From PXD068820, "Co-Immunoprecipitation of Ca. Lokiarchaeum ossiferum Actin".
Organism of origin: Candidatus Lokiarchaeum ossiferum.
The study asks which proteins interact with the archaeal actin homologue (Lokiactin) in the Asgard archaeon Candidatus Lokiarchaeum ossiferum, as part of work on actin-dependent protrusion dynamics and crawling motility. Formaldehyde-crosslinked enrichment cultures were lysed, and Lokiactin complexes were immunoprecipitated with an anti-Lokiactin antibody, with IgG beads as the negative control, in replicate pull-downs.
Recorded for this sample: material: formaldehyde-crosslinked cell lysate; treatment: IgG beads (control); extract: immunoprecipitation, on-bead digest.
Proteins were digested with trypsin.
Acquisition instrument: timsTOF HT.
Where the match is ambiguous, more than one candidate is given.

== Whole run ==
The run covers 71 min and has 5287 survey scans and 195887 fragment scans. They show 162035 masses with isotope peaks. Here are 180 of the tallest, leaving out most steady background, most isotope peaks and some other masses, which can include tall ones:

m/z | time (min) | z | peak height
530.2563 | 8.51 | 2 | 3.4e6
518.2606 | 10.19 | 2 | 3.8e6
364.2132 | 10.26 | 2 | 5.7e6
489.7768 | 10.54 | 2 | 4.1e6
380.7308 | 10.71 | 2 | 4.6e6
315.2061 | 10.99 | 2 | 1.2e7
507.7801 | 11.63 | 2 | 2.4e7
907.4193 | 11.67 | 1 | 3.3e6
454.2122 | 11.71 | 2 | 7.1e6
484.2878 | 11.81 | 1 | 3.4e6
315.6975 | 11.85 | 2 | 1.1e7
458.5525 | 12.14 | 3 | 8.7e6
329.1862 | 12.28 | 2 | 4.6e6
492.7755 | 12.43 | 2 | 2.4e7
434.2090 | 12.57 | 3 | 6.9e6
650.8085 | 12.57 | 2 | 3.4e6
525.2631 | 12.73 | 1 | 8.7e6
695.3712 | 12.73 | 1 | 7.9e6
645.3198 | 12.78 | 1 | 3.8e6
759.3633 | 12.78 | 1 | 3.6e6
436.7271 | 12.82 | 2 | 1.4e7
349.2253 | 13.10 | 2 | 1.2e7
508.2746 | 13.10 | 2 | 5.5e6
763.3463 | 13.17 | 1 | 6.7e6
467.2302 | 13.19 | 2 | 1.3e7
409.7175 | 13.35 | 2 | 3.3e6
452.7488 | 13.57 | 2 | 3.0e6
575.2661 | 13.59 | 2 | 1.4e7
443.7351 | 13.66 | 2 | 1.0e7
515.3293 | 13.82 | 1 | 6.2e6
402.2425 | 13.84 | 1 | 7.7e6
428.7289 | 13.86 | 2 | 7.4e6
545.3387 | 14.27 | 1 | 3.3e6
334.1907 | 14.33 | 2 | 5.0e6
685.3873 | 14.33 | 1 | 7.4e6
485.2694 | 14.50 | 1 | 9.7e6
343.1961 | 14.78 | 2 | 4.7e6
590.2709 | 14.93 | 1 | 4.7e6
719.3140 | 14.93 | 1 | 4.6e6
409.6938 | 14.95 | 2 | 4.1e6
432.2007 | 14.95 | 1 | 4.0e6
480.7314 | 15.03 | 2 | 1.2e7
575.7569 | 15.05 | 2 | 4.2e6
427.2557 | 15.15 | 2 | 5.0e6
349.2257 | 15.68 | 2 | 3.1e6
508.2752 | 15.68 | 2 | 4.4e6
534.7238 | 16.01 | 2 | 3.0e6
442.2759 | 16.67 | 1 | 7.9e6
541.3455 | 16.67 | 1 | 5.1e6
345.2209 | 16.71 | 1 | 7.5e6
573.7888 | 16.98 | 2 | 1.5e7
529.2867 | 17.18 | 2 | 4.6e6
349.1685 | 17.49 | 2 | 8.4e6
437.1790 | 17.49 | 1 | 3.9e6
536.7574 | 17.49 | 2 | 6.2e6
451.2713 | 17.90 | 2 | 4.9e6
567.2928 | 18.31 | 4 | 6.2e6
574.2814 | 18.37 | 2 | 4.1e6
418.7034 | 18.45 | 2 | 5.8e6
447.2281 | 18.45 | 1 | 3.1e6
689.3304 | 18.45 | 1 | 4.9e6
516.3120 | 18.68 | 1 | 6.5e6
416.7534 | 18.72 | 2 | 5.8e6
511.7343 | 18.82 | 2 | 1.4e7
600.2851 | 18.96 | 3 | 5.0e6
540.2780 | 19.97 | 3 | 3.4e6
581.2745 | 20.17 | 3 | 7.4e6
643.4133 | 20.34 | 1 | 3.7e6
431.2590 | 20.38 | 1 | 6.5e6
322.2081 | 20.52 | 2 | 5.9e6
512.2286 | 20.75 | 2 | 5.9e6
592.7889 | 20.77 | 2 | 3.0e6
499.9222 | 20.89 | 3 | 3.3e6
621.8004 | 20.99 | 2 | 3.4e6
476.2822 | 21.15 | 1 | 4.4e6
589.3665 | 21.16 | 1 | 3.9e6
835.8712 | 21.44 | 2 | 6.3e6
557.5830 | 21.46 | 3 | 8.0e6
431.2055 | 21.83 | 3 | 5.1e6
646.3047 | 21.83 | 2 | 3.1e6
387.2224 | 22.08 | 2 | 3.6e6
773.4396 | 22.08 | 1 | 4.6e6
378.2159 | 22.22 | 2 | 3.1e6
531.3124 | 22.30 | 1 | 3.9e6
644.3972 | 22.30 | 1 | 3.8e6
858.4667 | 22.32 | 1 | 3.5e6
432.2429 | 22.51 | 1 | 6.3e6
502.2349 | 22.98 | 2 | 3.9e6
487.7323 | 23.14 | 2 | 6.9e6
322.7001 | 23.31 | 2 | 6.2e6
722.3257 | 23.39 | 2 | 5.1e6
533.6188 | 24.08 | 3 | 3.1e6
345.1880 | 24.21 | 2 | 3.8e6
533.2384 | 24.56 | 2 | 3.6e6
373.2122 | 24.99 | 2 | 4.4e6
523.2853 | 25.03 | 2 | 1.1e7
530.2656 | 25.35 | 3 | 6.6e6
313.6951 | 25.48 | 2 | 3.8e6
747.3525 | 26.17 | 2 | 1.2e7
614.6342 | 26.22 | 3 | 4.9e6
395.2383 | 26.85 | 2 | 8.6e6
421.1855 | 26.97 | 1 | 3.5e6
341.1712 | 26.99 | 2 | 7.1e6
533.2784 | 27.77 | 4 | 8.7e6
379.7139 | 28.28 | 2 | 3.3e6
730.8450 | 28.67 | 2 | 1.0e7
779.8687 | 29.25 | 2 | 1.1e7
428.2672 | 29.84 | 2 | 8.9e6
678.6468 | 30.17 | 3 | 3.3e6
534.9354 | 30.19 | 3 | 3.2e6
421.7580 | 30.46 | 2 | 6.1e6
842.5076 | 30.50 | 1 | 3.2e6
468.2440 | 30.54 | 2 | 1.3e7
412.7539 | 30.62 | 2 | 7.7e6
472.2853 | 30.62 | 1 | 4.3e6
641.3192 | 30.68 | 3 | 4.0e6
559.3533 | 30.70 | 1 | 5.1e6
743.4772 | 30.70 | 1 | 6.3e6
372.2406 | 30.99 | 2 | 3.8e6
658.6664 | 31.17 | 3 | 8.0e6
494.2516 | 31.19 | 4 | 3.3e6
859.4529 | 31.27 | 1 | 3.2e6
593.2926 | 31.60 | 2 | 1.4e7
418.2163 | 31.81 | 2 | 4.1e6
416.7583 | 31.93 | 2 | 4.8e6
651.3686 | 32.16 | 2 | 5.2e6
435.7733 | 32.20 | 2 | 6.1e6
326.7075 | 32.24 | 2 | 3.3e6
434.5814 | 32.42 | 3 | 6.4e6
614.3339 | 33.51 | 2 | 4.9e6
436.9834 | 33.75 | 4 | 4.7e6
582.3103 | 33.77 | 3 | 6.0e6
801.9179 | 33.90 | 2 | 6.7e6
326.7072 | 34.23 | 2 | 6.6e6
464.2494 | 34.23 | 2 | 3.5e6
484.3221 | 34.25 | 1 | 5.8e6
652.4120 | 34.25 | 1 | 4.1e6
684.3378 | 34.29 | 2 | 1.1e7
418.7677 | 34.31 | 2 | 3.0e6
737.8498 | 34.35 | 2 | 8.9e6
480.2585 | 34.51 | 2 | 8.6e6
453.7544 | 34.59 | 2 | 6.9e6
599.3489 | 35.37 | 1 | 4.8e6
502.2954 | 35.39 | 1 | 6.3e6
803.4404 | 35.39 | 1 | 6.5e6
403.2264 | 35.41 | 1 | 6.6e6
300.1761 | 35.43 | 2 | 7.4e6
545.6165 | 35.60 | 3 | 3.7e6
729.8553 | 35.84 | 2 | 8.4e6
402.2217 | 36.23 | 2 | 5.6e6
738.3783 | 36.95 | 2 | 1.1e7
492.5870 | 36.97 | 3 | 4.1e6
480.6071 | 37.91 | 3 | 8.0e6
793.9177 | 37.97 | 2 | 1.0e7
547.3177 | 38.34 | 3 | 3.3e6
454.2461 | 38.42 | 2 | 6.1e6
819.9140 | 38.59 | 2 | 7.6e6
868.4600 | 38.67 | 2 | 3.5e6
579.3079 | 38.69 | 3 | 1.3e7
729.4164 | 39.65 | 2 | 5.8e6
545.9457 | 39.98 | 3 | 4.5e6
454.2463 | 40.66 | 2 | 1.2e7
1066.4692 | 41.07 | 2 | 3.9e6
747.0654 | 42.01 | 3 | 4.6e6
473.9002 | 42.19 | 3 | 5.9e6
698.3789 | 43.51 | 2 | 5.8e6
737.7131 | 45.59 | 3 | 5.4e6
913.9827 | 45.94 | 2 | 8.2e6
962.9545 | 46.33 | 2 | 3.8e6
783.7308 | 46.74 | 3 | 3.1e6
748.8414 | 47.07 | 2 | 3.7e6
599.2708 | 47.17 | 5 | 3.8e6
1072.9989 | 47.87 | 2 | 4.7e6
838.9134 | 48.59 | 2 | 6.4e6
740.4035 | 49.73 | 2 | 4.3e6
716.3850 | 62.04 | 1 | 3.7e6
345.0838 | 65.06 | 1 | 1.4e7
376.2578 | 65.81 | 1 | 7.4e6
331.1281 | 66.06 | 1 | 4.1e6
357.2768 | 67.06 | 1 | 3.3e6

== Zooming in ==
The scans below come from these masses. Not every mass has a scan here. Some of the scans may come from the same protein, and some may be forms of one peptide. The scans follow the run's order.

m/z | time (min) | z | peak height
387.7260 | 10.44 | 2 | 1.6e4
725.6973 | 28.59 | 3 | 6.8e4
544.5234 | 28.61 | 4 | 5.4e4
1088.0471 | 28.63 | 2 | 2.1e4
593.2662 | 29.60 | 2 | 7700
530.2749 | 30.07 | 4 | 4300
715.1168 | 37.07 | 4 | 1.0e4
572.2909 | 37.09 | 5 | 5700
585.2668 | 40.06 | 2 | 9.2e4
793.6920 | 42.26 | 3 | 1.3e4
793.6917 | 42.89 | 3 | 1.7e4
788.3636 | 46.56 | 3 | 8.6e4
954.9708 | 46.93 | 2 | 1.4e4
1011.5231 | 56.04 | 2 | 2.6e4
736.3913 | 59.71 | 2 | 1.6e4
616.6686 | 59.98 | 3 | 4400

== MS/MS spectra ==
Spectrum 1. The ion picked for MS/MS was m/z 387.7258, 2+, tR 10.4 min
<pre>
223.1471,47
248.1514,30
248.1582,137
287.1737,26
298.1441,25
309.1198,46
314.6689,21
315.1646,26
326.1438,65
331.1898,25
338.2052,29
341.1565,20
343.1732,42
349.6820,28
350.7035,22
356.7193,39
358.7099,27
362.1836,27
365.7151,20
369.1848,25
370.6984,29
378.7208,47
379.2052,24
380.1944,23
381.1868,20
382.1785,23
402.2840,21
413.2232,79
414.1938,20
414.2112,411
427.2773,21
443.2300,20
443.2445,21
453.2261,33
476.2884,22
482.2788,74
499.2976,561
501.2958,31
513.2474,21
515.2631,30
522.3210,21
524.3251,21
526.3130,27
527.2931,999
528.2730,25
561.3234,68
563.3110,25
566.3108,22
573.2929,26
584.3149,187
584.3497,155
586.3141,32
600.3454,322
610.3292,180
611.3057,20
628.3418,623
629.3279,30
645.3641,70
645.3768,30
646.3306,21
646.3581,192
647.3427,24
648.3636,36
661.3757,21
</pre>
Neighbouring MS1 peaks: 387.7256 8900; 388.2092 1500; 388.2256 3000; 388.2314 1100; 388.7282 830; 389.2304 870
Call: GREAITK, fair
Protein: Adenine phosphoribosyltransferase (apt, A0ABY6HSH9), if the peptide is right
Assigned peaks:
| m/z | ion |
|---|---|
| 248.1582 | y2 |
| 561.3234 | y5 |
| 343.1732 | b3 |
| 414.2112 | b4 |
| 527.2931 | b5 |
| 628.3418 | b6 |
| 314.6689 | b6++ |
| 350.7035 | y6-NH3++ |
| 326.1438 | b3-NH3 |
| 610.3292 | b6-H2O |
| 611.3057 | b6-NH3 |
| 499.2976 | a5 |
| 600.3454 | a6 |
| 378.7208 | precursor-H2O++ |

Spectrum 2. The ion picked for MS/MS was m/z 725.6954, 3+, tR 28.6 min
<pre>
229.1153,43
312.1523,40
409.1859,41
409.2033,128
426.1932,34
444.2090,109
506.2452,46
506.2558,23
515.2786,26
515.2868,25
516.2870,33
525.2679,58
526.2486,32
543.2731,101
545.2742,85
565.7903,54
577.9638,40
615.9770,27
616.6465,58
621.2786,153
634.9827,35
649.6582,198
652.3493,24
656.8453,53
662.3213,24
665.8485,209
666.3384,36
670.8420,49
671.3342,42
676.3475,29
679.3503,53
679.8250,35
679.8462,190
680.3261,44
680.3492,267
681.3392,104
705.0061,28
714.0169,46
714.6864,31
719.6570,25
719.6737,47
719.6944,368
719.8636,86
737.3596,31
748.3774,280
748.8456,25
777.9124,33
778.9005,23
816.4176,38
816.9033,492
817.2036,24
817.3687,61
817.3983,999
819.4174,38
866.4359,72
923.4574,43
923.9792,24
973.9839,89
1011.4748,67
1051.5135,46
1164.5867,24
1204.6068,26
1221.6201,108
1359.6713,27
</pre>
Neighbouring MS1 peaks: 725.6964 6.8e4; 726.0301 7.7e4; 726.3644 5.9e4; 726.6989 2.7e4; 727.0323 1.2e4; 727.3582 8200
Call: EVTNVHGSGIGLGHPVGC(cam)TGAR, firm
Protein: 3-ketoacyl-CoA thiolase (NEF87_001581, A0ABY6HP46)
Assigned peaks:
| m/z | ion |
|---|---|
| 621.2786 | y6 |
| 817.3983 | y8 |
| 409.2033 | y8++ |
| 1011.4748 | y10 |
| 506.2452 | y10++ |
| 676.3475 | y14++ |
| 719.8636 | y15++ |
| 748.3774 | y16++ |
| 816.9033 | y17++ |
| 866.4359 | y18++ |
| 923.4574 | y19++ |
| 615.9770 | y19+++ |
| 973.9839 | y20++ |
| 649.6582 | y20+++ |
| 229.1153 | b2 |
| 444.2090 | b4 |
| 543.2731 | b5 |
| 680.3261 | b6 |
| 737.3596 | b7 |
| 1051.5135 | b11 |
| 1164.5867 | b12 |
| 1221.6201 | b13 |
| 679.8462 | b14++ |
| 777.9124 | b16++ |
| 312.1523 | b3-H2O |
| 426.1932 | b4-H2O |
| 525.2679 | b5-H2O |
| 526.2486 | b5-NH3 |
| 662.3213 | b6-H2O |
| 1204.6068 | b13-NH3 |
| 670.8420 | b14-H2O++ |
| 671.3342 | b14-NH3++ |
| 515.2786 | a5 |
| 719.6944 | precursor-H2O+++ |
| 680.3492 | b14++ M+1 |

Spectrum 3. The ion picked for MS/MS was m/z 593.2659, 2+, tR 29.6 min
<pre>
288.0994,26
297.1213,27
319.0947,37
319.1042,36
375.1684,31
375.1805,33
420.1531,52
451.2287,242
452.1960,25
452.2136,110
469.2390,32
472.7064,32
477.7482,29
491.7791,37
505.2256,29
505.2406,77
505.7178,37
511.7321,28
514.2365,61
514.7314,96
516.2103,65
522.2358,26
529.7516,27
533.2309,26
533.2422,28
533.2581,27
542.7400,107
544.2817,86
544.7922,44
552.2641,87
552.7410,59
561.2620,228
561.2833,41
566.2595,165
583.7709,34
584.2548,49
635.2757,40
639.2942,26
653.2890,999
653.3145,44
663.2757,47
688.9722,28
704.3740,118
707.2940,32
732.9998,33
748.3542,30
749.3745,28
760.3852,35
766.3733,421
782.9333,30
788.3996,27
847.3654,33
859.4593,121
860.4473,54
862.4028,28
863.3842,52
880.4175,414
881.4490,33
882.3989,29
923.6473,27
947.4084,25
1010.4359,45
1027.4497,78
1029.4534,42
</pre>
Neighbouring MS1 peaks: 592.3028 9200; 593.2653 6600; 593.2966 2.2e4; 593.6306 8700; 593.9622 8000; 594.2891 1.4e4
Call: TGM(ox)NLSDFER, firm
Protein: 3-ketoacyl-CoA thiolase (NEF87_001581, A0ABY6HP46)
Assigned peaks:
| m/z | ion |
|---|---|
| 451.2287 | y3 |
| 566.2595 | y4 |
| 653.2890 | y5 |
| 766.3733 | y6 |
| 880.4175 | y7 |
| 1027.4497 | y8 |
| 514.2365 | y8++ |
| 542.7400 | y9++ |
| 420.1531 | b4 |
| 533.2422 | b5 |
| 635.2757 | y5-H2O |
| 748.3542 | y6-H2O |
| 375.1805 | y6-NH3++ |
| 862.4028 | y7-H2O |
| 863.3842 | y7-NH3 |
| 1010.4359 | y8-NH3 |
| 505.2256 | y8-H2O++ |
| 505.7178 | y8-NH3++ |
| 288.0994 | b3-H2O |
| 469.2390 | b5-CH4SO |
| 516.2103 | b5-NH3 |
| 947.4084 | b9-CH4SO |
| 505.2406 | a5 |
| 561.2620 | precursor-CH4SO++ |
| 584.2548 | precursor-H2O++ |
| 375.1684 | internal-M(ox)NL |

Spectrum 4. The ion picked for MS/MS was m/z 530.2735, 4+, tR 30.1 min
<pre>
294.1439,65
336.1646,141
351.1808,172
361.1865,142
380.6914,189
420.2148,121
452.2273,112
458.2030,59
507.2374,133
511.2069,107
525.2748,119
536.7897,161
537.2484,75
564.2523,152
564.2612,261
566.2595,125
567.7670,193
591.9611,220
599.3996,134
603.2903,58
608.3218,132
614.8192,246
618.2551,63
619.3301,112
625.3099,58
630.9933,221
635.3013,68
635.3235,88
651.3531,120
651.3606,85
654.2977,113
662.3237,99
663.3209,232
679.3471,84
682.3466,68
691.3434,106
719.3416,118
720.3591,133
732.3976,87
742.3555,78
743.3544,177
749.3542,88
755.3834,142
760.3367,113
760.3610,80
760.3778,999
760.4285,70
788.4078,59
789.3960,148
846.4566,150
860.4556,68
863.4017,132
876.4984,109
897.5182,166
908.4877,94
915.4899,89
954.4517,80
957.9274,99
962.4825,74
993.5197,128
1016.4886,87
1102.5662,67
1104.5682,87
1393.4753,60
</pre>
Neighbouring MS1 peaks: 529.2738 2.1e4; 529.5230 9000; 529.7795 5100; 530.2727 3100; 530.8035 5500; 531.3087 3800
Call: EVTNVHGSGIGLGHPVGCTGAR, good
Protein: 3-ketoacyl-CoA thiolase (NEF87_001581, A0ABY6HP46)
Assigned peaks:
| m/z | ion |
|---|---|
| 507.2374 | y5 |
| 564.2523 | y6 |
| 663.3209 | y7 |
| 760.3778 | y8 |
| 380.6914 | y8++ |
| 954.4517 | y10 |
| 619.3301 | y13++ |
| 691.3434 | y15++ |
| 788.4078 | y17++ |
| 742.3555 | y8-H2O |
| 743.3544 | y8-NH3 |
| 682.3466 | y15-H2O++ |
| 525.2748 | b5-H2O |
| 662.3237 | b6-H2O |
| 719.3416 | b7-H2O |
| 863.4017 | b9-H2O |
| 452.2273 | internal-TNVH |
| 458.2030 | internal-PVGCT |

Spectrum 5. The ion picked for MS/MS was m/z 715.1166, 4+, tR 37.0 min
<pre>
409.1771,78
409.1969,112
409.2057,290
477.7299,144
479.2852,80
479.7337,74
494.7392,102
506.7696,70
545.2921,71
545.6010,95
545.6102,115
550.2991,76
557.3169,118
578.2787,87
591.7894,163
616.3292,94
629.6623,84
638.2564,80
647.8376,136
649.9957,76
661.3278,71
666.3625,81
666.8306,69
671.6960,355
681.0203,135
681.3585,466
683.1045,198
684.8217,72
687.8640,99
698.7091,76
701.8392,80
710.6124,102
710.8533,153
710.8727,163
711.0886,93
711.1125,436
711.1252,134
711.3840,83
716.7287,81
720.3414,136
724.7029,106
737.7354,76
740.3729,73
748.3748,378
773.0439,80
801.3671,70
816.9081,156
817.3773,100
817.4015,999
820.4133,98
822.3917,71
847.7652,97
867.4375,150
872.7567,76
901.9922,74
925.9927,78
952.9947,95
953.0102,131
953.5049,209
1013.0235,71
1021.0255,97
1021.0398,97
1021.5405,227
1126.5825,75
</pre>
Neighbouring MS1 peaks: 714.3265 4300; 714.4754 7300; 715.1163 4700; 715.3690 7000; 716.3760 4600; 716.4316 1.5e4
Against scan 2, this peptide measures about 682.37 Da heavier. The peaks in common include that scan's y8, y8++, y16++ and y17++. Moved by the same mass, divided by the ion's charge: scan 2's b4 to 1126.5825 (b10 here), b14++ to 1021.0255 (b20++ here).
Call: ELGLNREVTNVHGSGIGLGHPVGC(cam)TGAR, good
Protein: 3-ketoacyl-CoA thiolase (NEF87_001581, A0ABY6HP46)
Assigned peaks:
| m/z | ion |
|---|---|
| 720.3414 | y7 |
| 817.4015 | y8 |
| 409.2057 | y8++ |
| 477.7299 | y9++ |
| 647.8376 | y13++ |
| 748.3748 | y16++ |
| 816.9081 | y17++ |
| 506.7696 | b9++ |
| 1126.5825 | b10 |
| 867.4375 | b17++ |
| 616.3292 | b18+++ |
| 1021.0255 | b20++ |
| 681.0203 | b20+++ |
| 666.3625 | b6-NH3 |
| 710.6124 | precursor-H2O++++ |
| 710.8533 | precursor-NH3++++ |

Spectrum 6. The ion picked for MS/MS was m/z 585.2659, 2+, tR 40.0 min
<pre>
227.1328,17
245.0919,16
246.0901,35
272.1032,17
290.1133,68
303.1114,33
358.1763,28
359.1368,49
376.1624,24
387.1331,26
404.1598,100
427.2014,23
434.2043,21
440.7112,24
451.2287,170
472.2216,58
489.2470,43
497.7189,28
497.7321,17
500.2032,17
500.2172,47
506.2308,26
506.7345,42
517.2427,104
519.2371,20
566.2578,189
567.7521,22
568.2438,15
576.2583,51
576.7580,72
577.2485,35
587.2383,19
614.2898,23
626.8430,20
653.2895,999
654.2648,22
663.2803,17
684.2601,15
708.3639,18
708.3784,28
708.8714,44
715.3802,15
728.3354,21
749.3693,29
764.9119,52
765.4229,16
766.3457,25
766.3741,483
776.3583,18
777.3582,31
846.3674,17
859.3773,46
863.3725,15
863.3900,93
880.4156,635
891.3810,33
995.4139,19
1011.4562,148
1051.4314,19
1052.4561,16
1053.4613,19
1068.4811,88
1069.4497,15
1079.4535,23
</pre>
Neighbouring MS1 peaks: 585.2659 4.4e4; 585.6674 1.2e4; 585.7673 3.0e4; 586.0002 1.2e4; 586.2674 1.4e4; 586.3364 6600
Relative to scan 3, the neutral mass is about 16.00 Da lighter. Shared peaks include that scan's y3, y4, y5, y6 and y7. Shifted by that mass, divided by the ion's charge: scan 3's b4 to 404.1598, b5 to 517.2427, y8 to 1011.4562, y8++ to 506.2308.
Call: TGMNLSDFER, firm
Protein: 3-ketoacyl-CoA thiolase (NEF87_001581, A0ABY6HP46)
Assigned peaks:
| m/z | ion |
|---|---|
| 451.2287 | y3 |
| 566.2578 | y4 |
| 653.2895 | y5 |
| 766.3741 | y6 |
| 880.4156 | y7 |
| 440.7112 | y7++ |
| 1011.4562 | y8 |
| 506.2308 | y8++ |
| 1068.4811 | y9 |
| 290.1133 | b3 |
| 404.1598 | b4 |
| 517.2427 | b5 |
| 995.4139 | b9 |
| 434.2043 | y3-NH3 |
| 863.3900 | y7-NH3 |
| 497.7189 | y8-NH3++ |
| 272.1032 | b3-H2O |
| 387.1331 | b4-NH3 |
| 500.2172 | b5-NH3 |
| 376.1624 | a4 |
| 489.2470 | a5 |
| 576.2583 | precursor-H2O++ |
| 576.7580 | precursor-NH3++ |
| 246.0901 | internal-MN |
| 303.1114 | internal-GMN |

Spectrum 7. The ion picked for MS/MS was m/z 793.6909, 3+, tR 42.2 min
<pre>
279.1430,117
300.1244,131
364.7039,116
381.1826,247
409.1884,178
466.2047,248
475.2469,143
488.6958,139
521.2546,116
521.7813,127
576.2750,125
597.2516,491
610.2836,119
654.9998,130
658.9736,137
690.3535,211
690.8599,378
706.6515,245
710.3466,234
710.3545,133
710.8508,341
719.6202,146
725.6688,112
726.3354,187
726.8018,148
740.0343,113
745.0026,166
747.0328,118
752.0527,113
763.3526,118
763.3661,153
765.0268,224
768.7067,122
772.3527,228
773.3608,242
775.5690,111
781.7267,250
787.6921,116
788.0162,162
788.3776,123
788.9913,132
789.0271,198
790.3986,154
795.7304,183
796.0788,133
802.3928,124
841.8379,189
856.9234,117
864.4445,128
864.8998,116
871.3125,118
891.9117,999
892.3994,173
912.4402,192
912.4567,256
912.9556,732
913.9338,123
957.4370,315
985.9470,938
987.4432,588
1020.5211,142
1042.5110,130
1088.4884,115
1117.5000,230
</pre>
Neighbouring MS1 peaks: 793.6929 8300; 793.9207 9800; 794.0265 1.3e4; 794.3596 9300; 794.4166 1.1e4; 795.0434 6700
Call: FGGFGMGGC(cam)EPEHM(ox)GLSPVPATK, tentative
Protein: 3-ketoacyl-CoA thiolase (NEF87_001581, A0ABY6HP46), if the peptide is right
Assigned peaks:
| m/z | ion |
|---|---|
| 690.3535 | y13++ |
| 891.9117 | y17++ |
| 957.4370 | y18++ |
| 985.9470 | y19++ |
| 706.6515 | y20+++ |
| 409.1884 | b4 |
| 466.2047 | b5 |
| 597.2516 | b6 |
| 871.3125 | b9 |
| 787.6921 | precursor-H2O+++ |
| 788.0162 | precursor-NH3+++ |

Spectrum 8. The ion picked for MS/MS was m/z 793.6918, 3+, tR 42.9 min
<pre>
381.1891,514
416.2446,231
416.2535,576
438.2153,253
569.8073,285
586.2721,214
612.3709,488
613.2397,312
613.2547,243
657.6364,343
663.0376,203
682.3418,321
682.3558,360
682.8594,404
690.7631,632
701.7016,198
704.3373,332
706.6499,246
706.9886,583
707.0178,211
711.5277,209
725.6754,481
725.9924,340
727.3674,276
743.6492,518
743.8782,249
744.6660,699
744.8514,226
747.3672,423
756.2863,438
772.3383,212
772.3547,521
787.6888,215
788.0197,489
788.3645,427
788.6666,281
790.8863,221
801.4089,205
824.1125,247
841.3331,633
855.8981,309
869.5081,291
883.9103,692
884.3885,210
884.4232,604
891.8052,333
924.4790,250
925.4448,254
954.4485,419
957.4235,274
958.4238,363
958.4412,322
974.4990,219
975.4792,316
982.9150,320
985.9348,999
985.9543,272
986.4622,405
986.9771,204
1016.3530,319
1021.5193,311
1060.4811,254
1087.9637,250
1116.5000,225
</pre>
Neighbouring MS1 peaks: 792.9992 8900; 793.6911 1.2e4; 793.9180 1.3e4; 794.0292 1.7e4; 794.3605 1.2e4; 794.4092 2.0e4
Call: FGGFGM(ox)GGC(cam)EPEHMGLSPVPATK, good
Protein: 3-ketoacyl-CoA thiolase (NEF87_001581, A0ABY6HP46)
Assigned peaks:
| m/z | ion |
|---|---|
| 416.2535 | y4 |
| 612.3709 | y6 |
| 869.5081 | y9 |
| 682.3558 | y13++ |
| 883.9103 | y17++ |
| 957.4235 | y18++ |
| 985.9348 | y19++ |
| 706.6499 | y20+++ |
| 1116.5000 | y22++ |
| 744.6660 | y22+++ |
| 613.2397 | b6 |
| 1016.3530 | b10 |
| 772.3547 | precursor-CH4SO+++ |
| 787.6888 | precursor-H2O+++ |
| 788.0197 | precursor-NH3+++ |
| 682.8594 | y13++ M+1 |
| 706.9886 | y20+++ M+1 |

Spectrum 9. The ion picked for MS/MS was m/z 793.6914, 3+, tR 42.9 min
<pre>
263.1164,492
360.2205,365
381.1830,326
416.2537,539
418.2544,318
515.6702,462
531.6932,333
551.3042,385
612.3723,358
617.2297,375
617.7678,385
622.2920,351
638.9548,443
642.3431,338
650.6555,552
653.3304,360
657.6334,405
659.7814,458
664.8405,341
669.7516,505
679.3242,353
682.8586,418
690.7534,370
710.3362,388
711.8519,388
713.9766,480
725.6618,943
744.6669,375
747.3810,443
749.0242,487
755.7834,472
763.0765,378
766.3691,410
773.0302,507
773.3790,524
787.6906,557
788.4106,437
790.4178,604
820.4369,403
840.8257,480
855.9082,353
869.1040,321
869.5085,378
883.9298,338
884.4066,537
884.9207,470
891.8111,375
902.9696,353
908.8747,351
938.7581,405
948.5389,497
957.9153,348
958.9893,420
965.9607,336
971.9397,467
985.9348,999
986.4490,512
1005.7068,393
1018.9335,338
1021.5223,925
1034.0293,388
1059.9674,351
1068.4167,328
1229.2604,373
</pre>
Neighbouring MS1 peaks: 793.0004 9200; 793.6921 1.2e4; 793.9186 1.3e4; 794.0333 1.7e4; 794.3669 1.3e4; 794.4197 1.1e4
Same precursor as scan 8 and at about the same time. Recurring here: scan 8's y4, y6, y9, y17++, y19++ and y22+++.
Call: FGGFGM(ox)GGC(cam)EPEHMGLSPVPATK, fair or FGGFGMGGC(cam)EPEHM(ox)GLSPVPATK, speculative
The doubt is over which residue is modified.
Protein: 3-ketoacyl-CoA thiolase (NEF87_001581, A0ABY6HP46)
Assigned peaks, assuming the first:
| m/z | ion |
|---|---|
| 416.2537 | y4 |
| 612.3723 | y6 |
| 869.5085 | y9 |
| 883.9298 | y17++ |
| 985.9348 | y19++ |
| 725.6618 | y21+++ |
| 744.6669 | y22+++ |
| 755.7834 | b14++ |
| 840.8257 | b16++ |
| 787.6906 | precursor-H2O+++ |

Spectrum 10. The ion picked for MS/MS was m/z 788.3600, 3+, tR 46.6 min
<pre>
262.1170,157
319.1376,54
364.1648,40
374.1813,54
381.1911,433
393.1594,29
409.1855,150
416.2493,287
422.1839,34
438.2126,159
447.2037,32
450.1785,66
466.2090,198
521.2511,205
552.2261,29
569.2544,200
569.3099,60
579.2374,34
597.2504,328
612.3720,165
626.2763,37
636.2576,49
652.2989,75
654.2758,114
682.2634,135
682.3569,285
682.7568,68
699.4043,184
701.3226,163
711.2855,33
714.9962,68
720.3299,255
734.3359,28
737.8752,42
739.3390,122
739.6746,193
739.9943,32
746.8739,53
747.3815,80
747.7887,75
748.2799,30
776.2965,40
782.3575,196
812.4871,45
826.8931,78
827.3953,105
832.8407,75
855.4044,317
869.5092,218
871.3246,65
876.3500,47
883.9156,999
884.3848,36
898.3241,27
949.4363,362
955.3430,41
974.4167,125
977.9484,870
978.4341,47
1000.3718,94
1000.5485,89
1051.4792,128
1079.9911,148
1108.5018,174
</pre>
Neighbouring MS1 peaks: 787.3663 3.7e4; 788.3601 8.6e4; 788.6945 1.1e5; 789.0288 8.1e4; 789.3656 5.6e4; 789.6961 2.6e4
Relative to scan 8, the neutral mass is about 16.00 Da lighter. Shared peaks include that scan's y4, y6, y9, y13++ and y17++. Moved by the same mass, divided by the ion's charge: that scan's b6 to 597.2504, b10 to 1000.3718, y18++ to 949.4363, y19++ to 977.9484, y20+++ to 701.3226.
Call: FGGFGMGGC(cam)EPEHMGLSPVPATK, firm
Protein: 3-ketoacyl-CoA thiolase (NEF87_001581, A0ABY6HP46)
Assigned peaks:
| m/z | ion |
|---|---|
| 416.2493 | y4 |
| 612.3720 | y6 |
| 699.4043 | y7 |
| 812.4871 | y8 |
| 869.5092 | y9 |
| 1000.5485 | y10 |
| 569.3099 | y11++ |
| 682.3569 | y13++ |
| 746.8739 | y14++ |
| 826.8931 | y15++ |
| 855.4044 | y16++ |
| 883.9156 | y17++ |
| 949.4363 | y18++ |
| 977.9484 | y19++ |
| 1051.4792 | y20++ |
| 701.3226 | y20+++ |
| 1079.9911 | y21++ |
| 720.3299 | y21+++ |
| 1108.5018 | y22++ |
| 739.3390 | y22+++ |
| 262.1170 | b3 |
| 409.1855 | b4 |
| 466.2090 | b5 |
| 597.2504 | b6 |
| 654.2758 | b7 |
| 711.2855 | b8 |
| 871.3246 | b9 |
| 1000.3718 | b10 |
| 682.2634 | b13++ |
| 747.7887 | b14++ |
| 776.2965 | b15++ |
| 832.8407 | b16++ |
| 876.3500 | b17++ |
| 974.4167 | b19++ |
| 737.8752 | y14-H2O++ |
| 579.2374 | b6-H2O |
| 636.2576 | b7-H2O |
| 381.1911 | a4 |
| 438.2126 | a5 |
| 569.2544 | a6 |
| 626.2763 | a7 |
| 782.3575 | precursor-H2O+++ |
| 364.1648 | internal-PEH |
| 393.1594 | internal-GFGM |
| 552.2261 | internal-PEHMG |
| 739.6746 | y22+++ M+1 |
| 747.3815 | y14++ M+1 |
| 827.3953 | y15++ M+1 |

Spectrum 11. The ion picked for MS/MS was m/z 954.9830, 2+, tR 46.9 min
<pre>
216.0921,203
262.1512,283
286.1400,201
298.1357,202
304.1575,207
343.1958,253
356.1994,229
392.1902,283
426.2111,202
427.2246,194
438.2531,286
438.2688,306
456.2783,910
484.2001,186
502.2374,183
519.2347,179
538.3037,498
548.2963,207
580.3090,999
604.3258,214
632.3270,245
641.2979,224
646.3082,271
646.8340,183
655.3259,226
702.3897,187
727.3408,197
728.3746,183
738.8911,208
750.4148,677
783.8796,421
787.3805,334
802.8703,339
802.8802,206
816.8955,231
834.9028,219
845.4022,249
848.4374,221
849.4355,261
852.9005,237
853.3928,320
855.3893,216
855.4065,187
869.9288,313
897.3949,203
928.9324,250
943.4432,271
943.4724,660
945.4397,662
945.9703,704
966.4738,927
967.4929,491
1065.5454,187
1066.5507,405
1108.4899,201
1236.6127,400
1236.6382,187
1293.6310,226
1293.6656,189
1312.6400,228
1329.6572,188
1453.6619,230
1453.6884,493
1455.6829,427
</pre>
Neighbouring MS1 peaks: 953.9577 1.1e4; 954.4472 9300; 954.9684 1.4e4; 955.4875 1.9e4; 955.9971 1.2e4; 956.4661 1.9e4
Call: GLATLC(cam)GGGGVSEAVYLER, firm
Protein: 3-ketoacyl-CoA thiolase (NEF87_001581, A0ABY6HP46)
Assigned peaks:
| m/z | ion |
|---|---|
| 304.1575 | y2 |
| 580.3090 | y4 |
| 750.4148 | y6 |
| 966.4738 | y8 |
| 1065.5454 | y9 |
| 1236.6127 | y12 |
| 1293.6310 | y13 |
| 1453.6619 | y14 |
| 727.3408 | y14++ |
| 783.8796 | y15++ |
| 869.9288 | y17++ |
| 343.1958 | b4 |
| 456.2783 | b5 |
| 787.3805 | b9 |
| 943.4724 | b11 |
| 1329.6572 | b15 |
| 438.2688 | b5-H2O |
| 655.3259 | b7-H2O |
| 945.9703 | precursor-H2O++ |

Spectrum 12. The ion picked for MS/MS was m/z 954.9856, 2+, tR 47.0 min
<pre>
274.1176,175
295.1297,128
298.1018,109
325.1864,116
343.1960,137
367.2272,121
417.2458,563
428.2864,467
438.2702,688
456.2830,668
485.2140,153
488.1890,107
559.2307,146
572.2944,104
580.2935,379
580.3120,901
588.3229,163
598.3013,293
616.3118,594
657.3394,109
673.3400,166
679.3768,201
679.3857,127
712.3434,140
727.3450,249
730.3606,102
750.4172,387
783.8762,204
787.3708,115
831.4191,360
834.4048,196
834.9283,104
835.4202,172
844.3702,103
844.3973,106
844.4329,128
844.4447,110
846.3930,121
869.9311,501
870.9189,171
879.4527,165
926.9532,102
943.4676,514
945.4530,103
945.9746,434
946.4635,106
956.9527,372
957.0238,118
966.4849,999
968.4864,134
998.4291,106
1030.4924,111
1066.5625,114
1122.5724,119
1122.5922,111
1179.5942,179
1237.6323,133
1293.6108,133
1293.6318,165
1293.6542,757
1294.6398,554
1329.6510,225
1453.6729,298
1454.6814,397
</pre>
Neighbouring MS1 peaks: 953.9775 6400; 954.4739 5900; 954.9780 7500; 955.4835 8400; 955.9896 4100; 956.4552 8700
The same precursor as scan 11 and at about the same time. Recurring here: that scan's y4, y6, y8, y13, y14, y14++, y15++ and y17++.
Call: GLATLC(cam)GGGGVSEAVYLER, firm
Protein: 3-ketoacyl-CoA thiolase (NEF87_001581, A0ABY6HP46)
Assigned peaks:
| m/z | ion |
|---|---|
| 417.2458 | y3 |
| 580.3120 | y4 |
| 679.3768 | y5 |
| 750.4172 | y6 |
| 879.4527 | y7 |
| 966.4849 | y8 |
| 1122.5724 | y10 |
| 1179.5942 | y11 |
| 1293.6542 | y13 |
| 1453.6729 | y14 |
| 727.3450 | y14++ |
| 783.8762 | y15++ |
| 834.4048 | y16++ |
| 869.9311 | y17++ |
| 343.1960 | b4 |
| 456.2830 | b5 |
| 616.3118 | b6 |
| 673.3400 | b7 |
| 730.3606 | b8 |
| 787.3708 | b9 |
| 844.3973 | b10 |
| 943.4676 | b11 |
| 1030.4924 | b12 |
| 1329.6510 | b15 |
| 325.1864 | b4-H2O |
| 438.2702 | b5-H2O |
| 598.3013 | b6-H2O |
| 712.3434 | b8-H2O |
| 428.2864 | a5 |
| 945.9746 | precursor-H2O++ |
| 946.4635 | precursor-NH3++ |
| 1454.6814 | y14 M+1 |

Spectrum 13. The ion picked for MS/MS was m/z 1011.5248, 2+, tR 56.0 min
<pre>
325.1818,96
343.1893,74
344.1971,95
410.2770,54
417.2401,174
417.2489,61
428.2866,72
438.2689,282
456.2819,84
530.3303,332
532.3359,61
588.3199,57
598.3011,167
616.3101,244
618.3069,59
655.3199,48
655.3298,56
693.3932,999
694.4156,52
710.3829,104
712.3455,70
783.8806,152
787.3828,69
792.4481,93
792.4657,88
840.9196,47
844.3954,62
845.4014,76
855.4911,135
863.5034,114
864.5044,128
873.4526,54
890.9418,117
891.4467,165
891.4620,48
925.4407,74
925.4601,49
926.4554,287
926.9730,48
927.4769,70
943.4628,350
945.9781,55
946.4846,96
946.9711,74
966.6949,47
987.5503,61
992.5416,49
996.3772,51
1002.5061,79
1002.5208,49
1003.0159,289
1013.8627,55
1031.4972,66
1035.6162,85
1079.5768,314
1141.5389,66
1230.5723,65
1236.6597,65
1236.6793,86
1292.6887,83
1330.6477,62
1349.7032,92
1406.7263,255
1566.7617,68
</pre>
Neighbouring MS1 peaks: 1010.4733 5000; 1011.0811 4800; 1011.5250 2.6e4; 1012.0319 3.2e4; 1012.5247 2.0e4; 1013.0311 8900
Relative to scan 12, this peptide measures about 113.08 Da heavier. The peaks in common include scan 12's b5, b6, b9, b10 and b11. Moved by the same mass: scan 12's y3 to 530.3303 (y4 here), y4 to 693.3932 (y5 here), y5 to 792.4657 (y6 here), y6 to 863.5034 (y7 here), y7 to 992.5416 (y8 here).
Call: GLATLC(cam)GGGGVSEAVYLERL, firm
Protein: 3-ketoacyl-CoA thiolase (NEF87_001581, A0ABY6HP46)
Assigned peaks:
| m/z | ion |
|---|---|
| 417.2489 | y3 |
| 530.3303 | y4 |
| 693.3932 | y5 |
| 792.4657 | y6 |
| 863.5034 | y7 |
| 992.5416 | y8 |
| 1079.5768 | y9 |
| 1292.6887 | y12 |
| 1349.7032 | y13 |
| 1406.7263 | y14 |
| 1566.7617 | y15 |
| 783.8806 | y15++ |
| 890.9418 | y17++ |
| 926.4554 | y18++ |
| 456.2819 | b5 |
| 616.3101 | b6 |
| 787.3828 | b9 |
| 844.3954 | b10 |
| 943.4628 | b11 |
| 1230.5723 | b14 |
| 945.9781 | b19++ |
| 325.1818 | b4-H2O |
| 438.2689 | b5-H2O |
| 598.3011 | b6-H2O |
| 655.3199 | b7-H2O |
| 712.3455 | b8-H2O |
| 925.4601 | b11-H2O |
| 1141.5389 | b13-H2O |
| 428.2866 | a5 |
| 588.3199 | a6 |
| 1002.5208 | precursor-H2O++ |
| 1003.0159 | precursor-NH3++ |
| 891.4467 | y17++ M+1 |
| 946.4846 | b19++ M+1 |

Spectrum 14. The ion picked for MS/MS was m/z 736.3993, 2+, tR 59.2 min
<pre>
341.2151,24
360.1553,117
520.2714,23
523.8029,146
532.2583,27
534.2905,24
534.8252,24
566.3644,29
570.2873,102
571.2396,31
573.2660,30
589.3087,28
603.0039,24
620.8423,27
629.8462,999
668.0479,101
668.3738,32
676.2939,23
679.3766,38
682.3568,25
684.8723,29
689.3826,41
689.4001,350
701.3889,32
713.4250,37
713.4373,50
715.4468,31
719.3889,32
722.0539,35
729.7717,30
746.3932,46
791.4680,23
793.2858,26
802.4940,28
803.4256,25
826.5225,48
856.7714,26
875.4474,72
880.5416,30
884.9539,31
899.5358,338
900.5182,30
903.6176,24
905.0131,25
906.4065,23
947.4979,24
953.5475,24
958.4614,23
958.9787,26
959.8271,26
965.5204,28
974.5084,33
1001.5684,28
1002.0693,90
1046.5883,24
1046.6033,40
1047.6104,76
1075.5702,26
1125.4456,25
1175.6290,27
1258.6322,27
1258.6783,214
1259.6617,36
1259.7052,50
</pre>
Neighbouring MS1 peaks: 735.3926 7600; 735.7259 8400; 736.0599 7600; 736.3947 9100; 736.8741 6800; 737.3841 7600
Call: NVPDFPIPGIQFK, firm
Protein: Adenine phosphoribosyltransferase (apt, A0ABY6HSH9)
Assigned peaks:
| m/z | ion |
|---|---|
| 689.4001 | y6 |
| 802.4940 | y7 |
| 899.5358 | y8 |
| 1046.6033 | y9 |
| 523.8029 | y9++ |
| 1258.6783 | y11 |
| 629.8462 | y11++ |
| 679.3766 | y12++ |
| 573.2660 | b5 |
| 620.8423 | y11-H2O++ |
| 360.1553 | internal-PDF |

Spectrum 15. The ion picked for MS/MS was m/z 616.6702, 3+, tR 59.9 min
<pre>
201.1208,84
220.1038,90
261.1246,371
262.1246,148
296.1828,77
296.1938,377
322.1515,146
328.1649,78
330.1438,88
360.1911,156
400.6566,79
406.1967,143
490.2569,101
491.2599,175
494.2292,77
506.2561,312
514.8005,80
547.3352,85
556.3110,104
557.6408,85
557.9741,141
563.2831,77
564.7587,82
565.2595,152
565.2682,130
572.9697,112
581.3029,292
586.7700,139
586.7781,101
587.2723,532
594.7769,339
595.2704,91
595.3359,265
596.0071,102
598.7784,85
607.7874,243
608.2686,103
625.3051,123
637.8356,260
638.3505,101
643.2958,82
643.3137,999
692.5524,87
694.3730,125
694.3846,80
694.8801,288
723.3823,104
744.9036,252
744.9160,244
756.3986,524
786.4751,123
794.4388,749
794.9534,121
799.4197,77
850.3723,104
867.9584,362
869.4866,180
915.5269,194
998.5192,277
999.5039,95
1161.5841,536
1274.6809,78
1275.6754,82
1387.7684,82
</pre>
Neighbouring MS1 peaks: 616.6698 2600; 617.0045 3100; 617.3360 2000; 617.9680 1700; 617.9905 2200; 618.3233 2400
Call: IM(ox)VTLLYELIHSGNTK, firm
Protein: 3-ketoacyl-CoA thiolase (NEF87_001581, A0ABY6HP46)
Assigned peaks:
| m/z | ion |
|---|---|
| 506.2561 | y5 |
| 643.3137 | y6 |
| 756.3986 | y7 |
| 869.4866 | y8 |
| 998.5192 | y9 |
| 1161.5841 | y10 |
| 581.3029 | y10++ |
| 1274.6809 | y11 |
| 637.8356 | y11++ |
| 1387.7684 | y12 |
| 694.3846 | y12++ |
| 744.9036 | y13++ |
| 794.4388 | y14++ |
| 867.9584 | y15++ |
| 261.1246 | b2 |
| 360.1911 | b3 |
| 625.3051 | y6-H2O |
| 491.2599 | y9-NH3++ |
| 296.1938 | b3-CH4SO |
| 556.3110 | b5-H2O |
| 786.4751 | b7-CH4SO |
| 595.3359 | precursor-CH4SO+++ |
| 201.1208 | internal-VT |
| 406.1967 | internal-LYE |
| 1275.6754 | y11 M+1 |

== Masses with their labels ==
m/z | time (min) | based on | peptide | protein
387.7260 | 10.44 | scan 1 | GREAITK (uncertain) | apt, if the peptide is right
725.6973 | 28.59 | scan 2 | EVTNVHGSGIGLGHPVGC(cam)TGAR | 3-ketoacyl-CoA thiolase (A0ABY6HP46)
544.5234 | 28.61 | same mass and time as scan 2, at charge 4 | EVTNVHGSGIGLGHPVGC(cam)TGAR | 3-ketoacyl-CoA thiolase (A0ABY6HP46)
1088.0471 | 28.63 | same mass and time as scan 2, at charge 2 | EVTNVHGSGIGLGHPVGC(cam)TGAR | 3-ketoacyl-CoA thiolase (A0ABY6HP46)
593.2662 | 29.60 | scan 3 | TGM(ox)NLSDFER | 3-ketoacyl-CoA thiolase (A0ABY6HP46)
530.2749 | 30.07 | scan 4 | EVTNVHGSGIGLGHPVGCTGAR | 3-ketoacyl-CoA thiolase (A0ABY6HP46)
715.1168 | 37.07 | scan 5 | ELGLNREVTNVHGSGIGLGHPVGC(cam)TGAR | 3-ketoacyl-CoA thiolase (A0ABY6HP46)
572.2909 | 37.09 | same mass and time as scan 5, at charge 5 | ELGLNREVTNVHGSGIGLGHPVGC(cam)TGAR | 3-ketoacyl-CoA thiolase (A0ABY6HP46)
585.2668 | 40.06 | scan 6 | TGMNLSDFER | 3-ketoacyl-CoA thiolase (A0ABY6HP46)
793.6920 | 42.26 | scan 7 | FGGFGMGGC(cam)EPEHM(ox)GLSPVPATK (uncertain) | 3-ketoacyl-CoA thiolase (A0ABY6HP46), if the peptide is right
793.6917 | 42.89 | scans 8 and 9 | FGGFGM(ox)GGC(cam)EPEHMGLSPVPATK | 3-ketoacyl-CoA thiolase (A0ABY6HP46)
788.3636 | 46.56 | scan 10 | FGGFGMGGC(cam)EPEHMGLSPVPATK | 3-ketoacyl-CoA thiolase (A0ABY6HP46)
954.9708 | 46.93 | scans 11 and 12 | GLATLC(cam)GGGGVSEAVYLER | 3-ketoacyl-CoA thiolase (A0ABY6HP46)
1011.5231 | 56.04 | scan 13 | GLATLC(cam)GGGGVSEAVYLERL | 3-ketoacyl-CoA thiolase (A0ABY6HP46)
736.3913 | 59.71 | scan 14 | NVPDFPIPGIQFK | apt
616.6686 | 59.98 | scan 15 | IM(ox)VTLLYELIHSGNTK | 3-ketoacyl-CoA thiolase (A0ABY6HP46)

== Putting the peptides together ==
- Scans 2, 3, 4, 5, 6, 8, 9, 10, 11, 12, 13 and 15: 7 peptides of 3-ketoacyl-CoA thiolase (NEF87_001581, A0ABY6HP46). These scans cover residues 361-383, 389-398 and 415-478 of its 478 residues. Scan 7 may belong here too.